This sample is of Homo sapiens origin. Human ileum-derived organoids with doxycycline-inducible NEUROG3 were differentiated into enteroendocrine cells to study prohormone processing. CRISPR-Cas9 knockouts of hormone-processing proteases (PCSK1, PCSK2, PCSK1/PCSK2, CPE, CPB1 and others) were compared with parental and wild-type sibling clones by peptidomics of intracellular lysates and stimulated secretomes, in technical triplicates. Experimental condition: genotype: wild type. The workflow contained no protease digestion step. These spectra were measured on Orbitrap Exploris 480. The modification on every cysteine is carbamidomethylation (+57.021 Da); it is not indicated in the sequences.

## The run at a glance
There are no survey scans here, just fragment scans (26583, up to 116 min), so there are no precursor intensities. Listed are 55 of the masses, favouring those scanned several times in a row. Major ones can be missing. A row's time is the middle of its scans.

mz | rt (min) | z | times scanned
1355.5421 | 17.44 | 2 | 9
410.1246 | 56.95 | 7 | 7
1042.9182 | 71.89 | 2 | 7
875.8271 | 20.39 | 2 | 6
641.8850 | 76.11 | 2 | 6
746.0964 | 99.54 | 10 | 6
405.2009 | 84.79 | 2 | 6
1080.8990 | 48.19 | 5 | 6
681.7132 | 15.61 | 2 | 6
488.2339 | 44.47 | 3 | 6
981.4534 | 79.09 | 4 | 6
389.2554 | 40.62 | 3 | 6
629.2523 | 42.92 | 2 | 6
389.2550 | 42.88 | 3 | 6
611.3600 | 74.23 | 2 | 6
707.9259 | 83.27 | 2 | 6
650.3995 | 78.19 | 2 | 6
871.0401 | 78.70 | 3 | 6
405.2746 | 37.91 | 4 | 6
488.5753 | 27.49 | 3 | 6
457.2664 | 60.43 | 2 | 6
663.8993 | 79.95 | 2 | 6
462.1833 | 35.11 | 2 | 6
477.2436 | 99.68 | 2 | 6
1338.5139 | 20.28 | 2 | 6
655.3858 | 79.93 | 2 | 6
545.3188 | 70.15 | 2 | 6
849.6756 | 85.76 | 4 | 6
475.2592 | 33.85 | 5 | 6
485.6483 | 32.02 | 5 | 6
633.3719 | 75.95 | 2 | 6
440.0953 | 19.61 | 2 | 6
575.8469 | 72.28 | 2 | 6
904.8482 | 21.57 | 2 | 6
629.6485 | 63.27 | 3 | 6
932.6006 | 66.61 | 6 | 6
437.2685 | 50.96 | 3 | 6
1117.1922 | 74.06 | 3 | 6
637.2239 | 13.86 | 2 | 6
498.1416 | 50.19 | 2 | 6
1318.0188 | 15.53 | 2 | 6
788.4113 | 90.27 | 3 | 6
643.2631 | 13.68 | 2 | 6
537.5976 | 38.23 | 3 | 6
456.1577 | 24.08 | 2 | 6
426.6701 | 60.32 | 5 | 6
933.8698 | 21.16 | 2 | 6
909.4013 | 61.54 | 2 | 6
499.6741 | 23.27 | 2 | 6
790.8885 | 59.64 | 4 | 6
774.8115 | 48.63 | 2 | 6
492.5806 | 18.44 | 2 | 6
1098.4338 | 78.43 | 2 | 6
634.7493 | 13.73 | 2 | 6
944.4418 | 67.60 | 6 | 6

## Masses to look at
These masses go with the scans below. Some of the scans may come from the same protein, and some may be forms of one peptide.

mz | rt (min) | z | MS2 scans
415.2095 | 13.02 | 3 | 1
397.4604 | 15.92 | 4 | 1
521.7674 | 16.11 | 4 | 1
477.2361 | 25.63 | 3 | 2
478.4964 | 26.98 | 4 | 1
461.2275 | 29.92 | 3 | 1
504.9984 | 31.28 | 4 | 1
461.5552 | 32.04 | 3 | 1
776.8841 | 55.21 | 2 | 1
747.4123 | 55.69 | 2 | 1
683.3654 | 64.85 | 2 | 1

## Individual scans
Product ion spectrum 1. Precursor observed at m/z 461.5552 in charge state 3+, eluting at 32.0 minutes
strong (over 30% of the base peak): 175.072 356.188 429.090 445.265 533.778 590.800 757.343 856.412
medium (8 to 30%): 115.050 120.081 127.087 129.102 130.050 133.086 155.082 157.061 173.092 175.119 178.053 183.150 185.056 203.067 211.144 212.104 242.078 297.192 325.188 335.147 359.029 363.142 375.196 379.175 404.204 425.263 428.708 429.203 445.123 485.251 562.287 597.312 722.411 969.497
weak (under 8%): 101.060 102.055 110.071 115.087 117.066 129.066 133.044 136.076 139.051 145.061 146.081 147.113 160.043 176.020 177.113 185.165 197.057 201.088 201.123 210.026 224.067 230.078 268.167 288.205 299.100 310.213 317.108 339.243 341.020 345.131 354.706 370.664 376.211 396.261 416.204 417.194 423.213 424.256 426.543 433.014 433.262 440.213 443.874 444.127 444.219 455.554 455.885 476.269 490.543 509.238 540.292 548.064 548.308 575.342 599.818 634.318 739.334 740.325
Peak annotations: y1 = 175.12; y2 = 288.21; y3 = 425.26; y4 = 540.29; y5 = 597.31; y6 = 757.34; y6(2+) = 379.18; y7 = 856.41; y7(2+) = 428.71; y8 = 969.50; y8(2+) = 485.25; y9(2+) = 533.78; y10(2+) = 562.29; y10(3+) = 375.20; y11(2+) = 590.80; y12(2+) = 634.32; y12(3+) = 423.21; b2 = 203.07; b4 = 317.11; y6-18 = 739.33; y6-17(2+) = 370.66; b2-18 = 185.06; b3-18 = 242.08; b4-18 = 299.10; b6-18 = 509.24; a2 = 175.07; precursor-18(3+) = 455.55; precursor-17(3+) = 455.89; int. GG = 115.05; int. SG-28 = 117.07; int. GP-28 = 127.09; int. SG = 145.06; int. GP = 155.08; int. PL-28 = 183.15; int. PL = 211.14; int. GGP = 212.10; int. GPL = 268.17; int. PLV = 310.21; int. GGPL = 325.19; imm H = 110.07; imm C(cam) = 133.04
Potential peptides:
1. DSGGPLVCGDHLR (99%)

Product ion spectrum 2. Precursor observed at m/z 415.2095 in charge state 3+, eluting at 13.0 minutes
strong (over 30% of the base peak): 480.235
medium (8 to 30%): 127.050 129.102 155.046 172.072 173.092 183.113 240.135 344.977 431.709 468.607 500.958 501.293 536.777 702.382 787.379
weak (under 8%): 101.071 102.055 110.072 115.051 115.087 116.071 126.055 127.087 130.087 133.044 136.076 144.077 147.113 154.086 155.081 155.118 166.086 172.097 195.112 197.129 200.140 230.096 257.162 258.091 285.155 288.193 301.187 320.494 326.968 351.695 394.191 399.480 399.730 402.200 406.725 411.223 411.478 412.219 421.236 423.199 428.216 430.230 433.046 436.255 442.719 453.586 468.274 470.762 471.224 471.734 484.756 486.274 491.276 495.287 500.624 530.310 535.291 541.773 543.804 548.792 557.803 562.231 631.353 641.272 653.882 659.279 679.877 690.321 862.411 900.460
Peak annotations: y2 = 173.09; y3 = 301.19; y4 = 430.23; y7 = 702.38; y7(2+) = 351.70; y8 = 862.41; y8(2+) = 431.71; y9(2+) = 480.24; y9(3+) = 320.49; y10(2+) = 536.78; b2 = 172.07; b3 = 285.16; y2-18 = 155.08; y4-18 = 412.22; y8-17(2+) = 423.20; b2-17 = 155.05; a2 = 144.08; a3 = 257.16; int. PC-28 = 230.10; int. PC = 258.09; int. GSKE = 402.20; int. PCGSKE = 659.28; imm E = 102.06; imm C(cam) = 133.04
Potential peptides:
1. GNIPCGSKEKPG (99%)

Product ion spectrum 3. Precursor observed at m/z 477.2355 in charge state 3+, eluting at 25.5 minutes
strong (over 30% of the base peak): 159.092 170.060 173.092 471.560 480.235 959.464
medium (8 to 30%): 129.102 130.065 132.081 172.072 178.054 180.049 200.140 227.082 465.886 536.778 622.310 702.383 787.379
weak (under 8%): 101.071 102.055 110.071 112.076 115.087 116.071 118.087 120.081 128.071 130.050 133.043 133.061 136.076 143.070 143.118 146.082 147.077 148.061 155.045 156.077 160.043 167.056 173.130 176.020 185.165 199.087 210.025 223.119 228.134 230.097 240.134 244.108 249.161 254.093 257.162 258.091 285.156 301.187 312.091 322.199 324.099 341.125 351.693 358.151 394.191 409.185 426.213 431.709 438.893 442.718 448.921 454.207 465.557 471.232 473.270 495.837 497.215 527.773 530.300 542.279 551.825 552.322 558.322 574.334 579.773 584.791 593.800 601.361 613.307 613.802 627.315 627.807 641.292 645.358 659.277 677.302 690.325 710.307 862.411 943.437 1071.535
Relative to scan 2, the neutral mass is about 186.08 Da heavier. Recurring here: that scan's y2, y3, y7, y7(2+), y8, y8(2+), y9(2+) and y10(2+). Moved by the same mass: scan 2's b2 to 358.15 (b3 here), b3 to 471.23 (b4 here).
Peak annotations: y2 = 173.09; y3 = 301.19; y5 = 558.32; y6 = 645.36; y7 = 702.38; y7(2+) = 351.69; y8 = 862.41; y8(2+) = 431.71; y9 = 959.46; y9(2+) = 480.24; y10(2+) = 536.78; y11(2+) = 593.80; y12(2+) = 622.31; b2 = 244.11; b3 = 358.15; b4 = 471.23; y10-18(2+) = 527.77; y11-18(2+) = 584.79; y12-18(2+) = 613.31; y12-17(2+) = 613.80; b3-17 = 341.13; b4-17 = 454.21; b6-18 = 710.31; precursor-17(3+) = 471.56; int. GN = 172.07; int. NI-28 = 200.14; int. NI = 228.13; int. PC-28 = 230.10; int. PC = 258.09; int. GNI = 285.16; int. SKEK = 473.27; imm E = 102.06; imm C(cam) = 133.04; imm W = 159.09
Potential peptides:
1. WGNIPCGSKEKPG (99%)

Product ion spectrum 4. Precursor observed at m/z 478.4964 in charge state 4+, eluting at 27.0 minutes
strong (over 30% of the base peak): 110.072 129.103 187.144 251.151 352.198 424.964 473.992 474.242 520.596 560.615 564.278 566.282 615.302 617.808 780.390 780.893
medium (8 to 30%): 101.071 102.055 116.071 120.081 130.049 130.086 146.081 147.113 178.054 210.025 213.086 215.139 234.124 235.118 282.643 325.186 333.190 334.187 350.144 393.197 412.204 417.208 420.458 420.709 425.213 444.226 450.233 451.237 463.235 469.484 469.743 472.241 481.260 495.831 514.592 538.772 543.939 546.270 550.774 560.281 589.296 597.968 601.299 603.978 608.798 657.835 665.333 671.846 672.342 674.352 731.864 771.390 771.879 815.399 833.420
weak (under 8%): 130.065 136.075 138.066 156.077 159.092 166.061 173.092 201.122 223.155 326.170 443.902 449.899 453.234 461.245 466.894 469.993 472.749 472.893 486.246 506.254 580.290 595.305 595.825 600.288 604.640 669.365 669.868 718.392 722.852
Peak annotations: y1 = 147.11; y2 = 333.19; y5 = 718.39; y6 = 833.42; y6(2+) = 417.21; y7(2+) = 481.26; y8(2+) = 538.77; y9(2+) = 589.30; y9(3+) = 393.20; y10(2+) = 617.81; y10(3+) = 412.20; y11(2+) = 674.35; y11(3+) = 449.90; y12(2+) = 731.86; y13(2+) = 780.39; y13(3+) = 520.60; y14(3+) = 566.28; y14(4+) = 424.96; y15(3+) = 603.98; y15(4+) = 453.23; b2 = 215.14; b3 = 352.20; b5 = 564.28; b5(2+) = 282.64; y1-18 = 129.10; y1-17 = 130.09; y3-17 = 444.23; y6-18 = 815.40; y7-17(2+) = 472.75; y9-18(2+) = 580.29; y10-18(2+) = 608.80; y12-18(2+) = 722.85; y13-18(2+) = 771.39; y13-17(2+) = 771.88; b3-18 = 334.19; b5-18 = 546.27; b14-18(2+) = 780.89; a2 = 187.14; precursor-18(4+) = 473.99; precursor-17(4+) = 474.24; int. PD = 213.09; int. LH-28 = 223.16; int. HP = 235.12; int. LH = 251.15; int. PDL = 326.17; int. HPD = 350.14; imm Q = 101.07; imm E = 102.06; imm H = 110.07; imm W = 159.09; y14(4+) M+1 = 425.21; y11(3+) M+1 = 450.23
Potential peptides:
1. TLHPDLGTDKDKEQWK (99%)

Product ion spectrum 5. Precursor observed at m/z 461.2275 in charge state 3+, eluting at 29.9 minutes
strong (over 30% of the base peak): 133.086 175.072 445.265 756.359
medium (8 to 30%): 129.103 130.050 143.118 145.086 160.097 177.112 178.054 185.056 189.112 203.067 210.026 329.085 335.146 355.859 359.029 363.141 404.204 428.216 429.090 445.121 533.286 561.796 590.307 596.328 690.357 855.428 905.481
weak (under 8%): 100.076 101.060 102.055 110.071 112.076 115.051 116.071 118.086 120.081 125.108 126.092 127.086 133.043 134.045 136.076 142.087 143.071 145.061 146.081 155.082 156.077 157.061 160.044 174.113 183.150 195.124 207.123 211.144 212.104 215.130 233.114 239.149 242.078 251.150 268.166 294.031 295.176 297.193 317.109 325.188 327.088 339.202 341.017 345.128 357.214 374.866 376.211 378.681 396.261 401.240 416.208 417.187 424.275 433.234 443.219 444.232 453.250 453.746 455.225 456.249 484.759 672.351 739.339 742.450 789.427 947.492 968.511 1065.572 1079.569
Against scan 1, the neutral mass is about 0.98 Da lighter. The peaks in common include that scan's b2 and b4. Moved by the same mass, divided by the ion's charge: scan 1's y3 to 424.28, y5 to 596.33, y6 to 756.36, y6(2+) to 378.68, y7 to 855.43.
Peak annotations: y3 = 424.28; y5 = 596.33; y6 = 756.36; y6(2+) = 378.68; y7 = 855.43; y7(2+) = 428.22; y8 = 968.51; y8(2+) = 484.76; y9 = 1065.57; y9(2+) = 533.29; y10(2+) = 561.80; y10(3+) = 374.87; y11(2+) = 590.31; b2 = 203.07; b4 = 317.11; y6-17 = 739.34; b2-18 = 185.06; b3-18 = 242.08; a2 = 175.07; precursor-18(3+) = 455.23; int. GGP = 212.10; int. GPL = 268.17; int. GGPL = 325.19; imm H = 110.07; imm C(cam) = 133.04
Potential peptides:
1. DSGGPLVCGDHLR-[-0.9840] (99%)

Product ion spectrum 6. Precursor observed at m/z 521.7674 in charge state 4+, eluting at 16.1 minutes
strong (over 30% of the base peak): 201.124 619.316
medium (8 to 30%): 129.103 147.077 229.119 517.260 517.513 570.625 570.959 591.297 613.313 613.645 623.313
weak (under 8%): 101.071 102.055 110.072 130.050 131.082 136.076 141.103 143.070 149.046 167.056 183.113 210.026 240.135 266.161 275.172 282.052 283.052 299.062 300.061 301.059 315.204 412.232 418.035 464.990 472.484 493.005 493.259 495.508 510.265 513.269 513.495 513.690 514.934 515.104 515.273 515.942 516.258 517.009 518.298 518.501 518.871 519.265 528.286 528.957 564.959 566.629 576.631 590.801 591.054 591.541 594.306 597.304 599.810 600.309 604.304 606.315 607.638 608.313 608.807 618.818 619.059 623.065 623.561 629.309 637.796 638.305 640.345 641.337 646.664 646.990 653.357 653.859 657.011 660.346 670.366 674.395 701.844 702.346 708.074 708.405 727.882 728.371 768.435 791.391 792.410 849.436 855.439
Peak annotations: y1 = 147.08; y2 = 275.17; y3 = 412.23; y5 = 640.35; y6 = 768.44; y9(2+) = 606.32; y10(2+) = 670.37; y11(2+) = 727.88; y12(3+) = 528.29; y13(2+) = 849.44; y13(3+) = 566.63; y14(3+) = 600.31; y15(3+) = 619.32; y16(3+) = 657.01; b2 = 229.12; b16(3+) = 646.66; y1-17 = 130.05; y5-17 = 623.31; y9-18(2+) = 597.30; a2 = 201.12; precursor-18(4+) = 517.26; precursor-17(4+) = 517.51; int. HK = 266.16; imm Q = 101.07; imm E = 102.06; imm H = 110.07
Potential peptides:
1. DLGTDKDKEQWKEVHKQ (99%)

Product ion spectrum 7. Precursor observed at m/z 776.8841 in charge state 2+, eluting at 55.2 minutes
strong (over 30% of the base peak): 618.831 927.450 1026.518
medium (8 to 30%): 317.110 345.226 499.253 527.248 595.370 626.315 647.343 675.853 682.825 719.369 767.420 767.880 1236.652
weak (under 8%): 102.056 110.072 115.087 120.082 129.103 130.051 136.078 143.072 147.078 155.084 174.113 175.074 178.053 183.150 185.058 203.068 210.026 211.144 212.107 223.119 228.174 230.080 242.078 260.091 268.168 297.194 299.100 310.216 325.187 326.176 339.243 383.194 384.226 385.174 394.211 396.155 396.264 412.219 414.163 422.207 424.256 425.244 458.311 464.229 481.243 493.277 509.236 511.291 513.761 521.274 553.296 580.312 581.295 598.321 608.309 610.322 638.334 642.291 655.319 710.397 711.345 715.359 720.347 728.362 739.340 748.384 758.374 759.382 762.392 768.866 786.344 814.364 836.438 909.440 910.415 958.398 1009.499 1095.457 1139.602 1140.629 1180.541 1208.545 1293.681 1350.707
Compared with scan 1, this peptide measures about 170.11 Da heavier. Recurring here: that scan's b2 and b4. Shifted by that mass: that scan's y1 to 345.23 (y3 here), y2 to 458.31 (y4 here), y3 to 595.37 (y5 here), y4 to 710.40 (y6 here), y5 to 767.42 (y7 here).
Peak annotations: y3 = 345.23; y4 = 458.31; y5 = 595.37; y6 = 710.40; y7 = 767.42; y8 = 927.45; y8(2+) = 464.23; y9 = 1026.52; y9(2+) = 513.76; y10 = 1139.60; y11 = 1236.65; y11(2+) = 618.83; y12 = 1293.68; y12(2+) = 647.34; y13 = 1350.71; y13(2+) = 675.85; y14(2+) = 719.37; b2 = 203.07; b3 = 260.09; b4 = 317.11; b5 = 414.16; b6 = 527.25; b7 = 626.32; b8 = 786.34; b10 = 958.40; b11 = 1095.46; b12 = 1208.55; b13(2+) = 682.83; y8-18 = 909.44; y8-17 = 910.42; y9-17 = 1009.50; y11-17(2+) = 610.32; y12-18(2+) = 638.33; b2-18 = 185.06; b3-18 = 242.08; b4-18 = 299.10; b5-18 = 396.16; b6-18 = 509.24; b7-18 = 608.31; a2 = 175.07; a6 = 499.25; a7 = 598.32; a12 = 1180.54; precursor-18(2+) = 767.88; int. PL-28 = 183.15; int. PL = 211.14; int. GPL = 268.17; int. PLV = 310.22; int. GGPL = 325.19; int. PLVCGD = 642.29; imm H = 110.07
Potential peptides:
1. DSGGPLVCGDHLRGL (99%)

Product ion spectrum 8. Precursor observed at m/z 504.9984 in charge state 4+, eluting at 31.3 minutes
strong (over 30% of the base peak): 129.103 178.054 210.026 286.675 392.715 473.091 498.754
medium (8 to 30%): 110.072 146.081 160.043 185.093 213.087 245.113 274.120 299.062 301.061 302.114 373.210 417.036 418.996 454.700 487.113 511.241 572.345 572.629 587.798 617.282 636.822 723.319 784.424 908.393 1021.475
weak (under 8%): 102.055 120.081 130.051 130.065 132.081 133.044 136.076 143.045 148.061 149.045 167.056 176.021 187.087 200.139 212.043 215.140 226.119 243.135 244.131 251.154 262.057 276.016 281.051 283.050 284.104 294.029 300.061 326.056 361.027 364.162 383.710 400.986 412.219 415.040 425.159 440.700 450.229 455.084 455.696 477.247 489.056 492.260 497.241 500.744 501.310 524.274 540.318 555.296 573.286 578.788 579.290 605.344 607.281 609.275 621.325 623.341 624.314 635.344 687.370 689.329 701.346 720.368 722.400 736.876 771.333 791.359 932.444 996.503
Peak annotations: y1 = 148.06; y2 = 245.11; y3 = 373.21; y4(2+) = 251.15; y5 = 572.35; y5(2+) = 286.68; y6 = 687.37; y7 = 784.42; y7(2+) = 392.72; y8(2+) = 450.23; y9 = 996.50; y9(2+) = 498.75; y10(2+) = 555.30; y13(2+) = 736.88; y15(3+) = 572.63; b2 = 302.11; b6 = 771.33; b7 = 908.39; b7(2+) = 454.70; b8 = 1021.48; b8(2+) = 511.24; b10(2+) = 617.28; b12(2+) = 723.32; y1-18 = 130.05; y7-18(2+) = 383.71; b2-18 = 284.10; a2 = 274.12; precursor-17(4+) = 500.74; int. PD-28 = 185.09; int. AK = 200.14; int. PD = 213.09; int. DK = 244.13; int. PEH = 364.16; int. PDAK = 412.22; int. PEHI = 477.25; int. KPEH = 492.26; int. PDAKK = 540.32; int. PEHIPD = 689.33; imm E = 102.06; imm H = 110.07
Potential peptides:
1. DWDKPEHIPDPDAKKPE (99%)

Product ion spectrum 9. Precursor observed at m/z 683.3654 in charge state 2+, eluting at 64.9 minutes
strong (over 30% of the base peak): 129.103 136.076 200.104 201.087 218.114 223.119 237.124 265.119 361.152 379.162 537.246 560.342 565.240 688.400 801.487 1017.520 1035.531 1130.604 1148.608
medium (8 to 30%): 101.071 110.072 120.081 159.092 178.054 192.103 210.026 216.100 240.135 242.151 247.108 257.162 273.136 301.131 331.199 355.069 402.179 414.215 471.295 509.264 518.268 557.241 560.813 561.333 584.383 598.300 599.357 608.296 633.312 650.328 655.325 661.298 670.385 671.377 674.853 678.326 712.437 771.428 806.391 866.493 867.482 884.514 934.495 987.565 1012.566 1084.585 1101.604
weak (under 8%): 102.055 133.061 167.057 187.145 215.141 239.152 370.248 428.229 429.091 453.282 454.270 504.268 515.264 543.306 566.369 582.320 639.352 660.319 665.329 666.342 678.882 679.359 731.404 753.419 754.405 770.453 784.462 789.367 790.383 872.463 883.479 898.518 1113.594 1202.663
Peak annotations: y2 = 218.11; y3 = 331.20; y5 = 560.34; y6 = 688.40; y7 = 801.49; y8 = 987.57; y9 = 1101.60; y10 = 1202.66; b2 = 265.12; b3 = 379.16; b4 = 565.24; b5 = 678.33; b6 = 806.39; b8 = 1035.53; b8(2+) = 518.27; b9 = 1148.61; y2-18 = 200.10; y2-17 = 201.09; y6-18 = 670.39; y6-17 = 671.38; y7-17 = 784.46; y9-17 = 1084.59; b2-18 = 247.11; b3-18 = 361.15; b5-18 = 660.32; b5-17 = 661.30; b8-18 = 1017.52; b8-18(2+) = 509.26; b9-18 = 1130.60; a2 = 237.12; a4 = 537.25; a5 = 650.33; precursor-17(2+) = 674.85; int. TI-28 = 187.15; int. TI = 215.14; int. TN = 216.10; int. IQ = 242.15; int. QK = 257.16; int. NW-28 = 273.14; int. NW = 301.13; int. IQK = 370.25; int. TNW = 402.18; int. NWI = 414.22; int. WIQ = 428.23; int. IQKT = 471.30; int. TNWI = 515.26; imm Q = 101.07; imm Y = 136.08; imm W = 159.09
Potential peptides:
1. YTNWIQKTIQA (99%)

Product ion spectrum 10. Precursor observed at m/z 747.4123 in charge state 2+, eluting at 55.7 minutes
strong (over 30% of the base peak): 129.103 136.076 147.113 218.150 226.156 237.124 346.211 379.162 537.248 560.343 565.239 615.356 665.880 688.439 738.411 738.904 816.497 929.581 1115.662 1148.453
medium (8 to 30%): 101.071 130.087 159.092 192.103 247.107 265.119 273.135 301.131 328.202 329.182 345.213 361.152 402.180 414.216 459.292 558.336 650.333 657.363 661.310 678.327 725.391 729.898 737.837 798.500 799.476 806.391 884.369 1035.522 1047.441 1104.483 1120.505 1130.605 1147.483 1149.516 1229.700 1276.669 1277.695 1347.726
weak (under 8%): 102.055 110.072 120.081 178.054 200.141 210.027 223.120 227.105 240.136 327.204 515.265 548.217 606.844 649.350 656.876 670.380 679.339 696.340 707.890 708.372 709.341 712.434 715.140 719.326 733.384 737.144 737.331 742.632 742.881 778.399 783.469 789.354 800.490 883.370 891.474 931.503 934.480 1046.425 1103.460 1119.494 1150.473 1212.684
Against scan 9, this peptide measures about 128.09 Da heavier. Recurring here: that scan's b2, b3, b4, b5, b6 and b8. Shifted by that mass: scan 9's y2 to 346.21 (y3 here), y3 to 459.29 (y4 here), y5 to 688.44 (y6 here), y6 to 816.50 (y7 here), y7 to 929.58 (y8 here).
Peak annotations: y1 = 147.11; y2 = 218.15; y3 = 346.21; y4 = 459.29; y5 = 560.34; y6 = 688.44; y7 = 816.50; y8 = 929.58; y9 = 1115.66; y9(2+) = 558.34; y10 = 1229.70; y10(2+) = 615.36; y11(2+) = 665.88; b2 = 265.12; b3 = 379.16; b4 = 565.24; b5 = 678.33; b6 = 806.39; b7 = 934.48; b8 = 1035.52; b10 = 1276.67; b11 = 1347.73; y1-18 = 129.10; y1-17 = 130.09; y2-18 = 200.14; y3-18 = 328.20; y3-17 = 329.18; y7-17 = 799.48; y10-17 = 1212.68; y10-17(2+) = 606.84; y11-18(2+) = 656.88; y11-17(2+) = 657.36; b2-18 = 247.11; b3-18 = 361.15; b4-17 = 548.22; b6-17 = 789.35; b9-18 = 1130.61; a2 = 237.12; a4 = 537.25; a5 = 650.33; precursor-18(2+) = 738.41; precursor-17(2+) = 738.90; int. NW-28 = 273.14; int. NW = 301.13; int. TNW = 402.18; int. NWI = 414.22; int. TNWI = 515.27; imm Q = 101.07; imm Y = 136.08; imm W = 159.09
Potential peptides:
1. YTNWIQKTIQAK (99%)

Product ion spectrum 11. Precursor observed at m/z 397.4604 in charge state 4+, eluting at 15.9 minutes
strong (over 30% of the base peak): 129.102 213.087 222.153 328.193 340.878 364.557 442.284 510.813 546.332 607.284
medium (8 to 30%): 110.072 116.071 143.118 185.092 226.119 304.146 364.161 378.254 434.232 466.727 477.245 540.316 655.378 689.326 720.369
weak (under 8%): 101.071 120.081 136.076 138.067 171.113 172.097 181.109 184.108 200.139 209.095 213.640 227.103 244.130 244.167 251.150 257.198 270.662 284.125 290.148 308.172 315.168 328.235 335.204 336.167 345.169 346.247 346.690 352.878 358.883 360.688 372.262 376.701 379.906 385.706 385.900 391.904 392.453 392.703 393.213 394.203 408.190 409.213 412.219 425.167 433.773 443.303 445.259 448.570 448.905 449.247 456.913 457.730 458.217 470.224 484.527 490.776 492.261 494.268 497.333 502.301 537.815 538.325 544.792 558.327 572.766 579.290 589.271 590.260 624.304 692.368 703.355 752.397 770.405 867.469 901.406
Peak annotations: y1 = 116.07; y2 = 244.17; y3 = 372.26; y4 = 443.30; y4(2+) = 222.15; y5 = 558.33; y6 = 655.38; y6(2+) = 328.19; y7 = 770.41; y7(2+) = 385.71; y8(2+) = 434.23; y9(2+) = 490.78; y12(3+) = 448.57; b2 = 244.13; b4 = 470.22; b5 = 607.28; b5(2+) = 304.15; b6 = 720.37; b6(2+) = 360.69; b7(2+) = 409.21; b8(2+) = 466.73; b10(2+) = 572.77; y4-17(2+) = 213.64; y5-18 = 540.32; y5-18(2+) = 270.66; y7-18 = 752.40; y7-18(2+) = 376.70; b2-18 = 226.12; b2-17 = 227.10; b5-18 = 589.27; b5-17 = 590.26; b8-17(2+) = 458.22; a5 = 579.29; int. PDA = 284.13; int. DAK = 315.17; int. AKK = 328.24; int. PEH = 364.16; int. PDAK = 412.22; int. PDPD = 425.17; int. PEHI = 477.25; int. KPEH = 492.26; int. PDPDAK = 624.30; int. PEHIPD = 689.33; imm H = 110.07; y12(3+) M+1 = 448.91
Potential peptides:
1. DKPEHIPDPDAKKP (98%)

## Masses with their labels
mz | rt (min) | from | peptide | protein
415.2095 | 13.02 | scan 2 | GNIPCGSKEKPG | KLK6
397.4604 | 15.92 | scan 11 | DKPEHIPDPDAKKP | CALR
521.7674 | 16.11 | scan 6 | DLGTDKDKEQWKEVHKQ | LDHA
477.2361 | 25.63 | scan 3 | WGNIPCGSKEKPG | KLK6
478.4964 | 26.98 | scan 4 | TLHPDLGTDKDKEQWK | LDHA
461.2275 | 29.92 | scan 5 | DSGGPLVCGDHLR-[-0.9840] | KLK6
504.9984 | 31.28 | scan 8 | DWDKPEHIPDPDAKKPE | CALR
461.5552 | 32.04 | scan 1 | DSGGPLVCGDHLR | KLK6
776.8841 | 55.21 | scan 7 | DSGGPLVCGDHLRGL | KLK6
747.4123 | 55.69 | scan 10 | YTNWIQKTIQAK | KLK6
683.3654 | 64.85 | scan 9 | YTNWIQKTIQA | KLK6

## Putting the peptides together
- Scans 1, 2, 3, 5, 7, 9 and 10: 6 peptides of Kallikrein-6 (KLK6, Q92876). These scans cover residues 196-210, 213-225 and 233-244 of its 244 residues.
- Scans 4 and 6: 2 peptides of L-lactate dehydrogenase A chain (LDHA, P00338). These scans cover residues 213-233 of its 332 residues.
- Scans 8 and 11: 2 peptides of Calreticulin (CALR, P27797). These scans cover residues 235-251 of its 417 residues.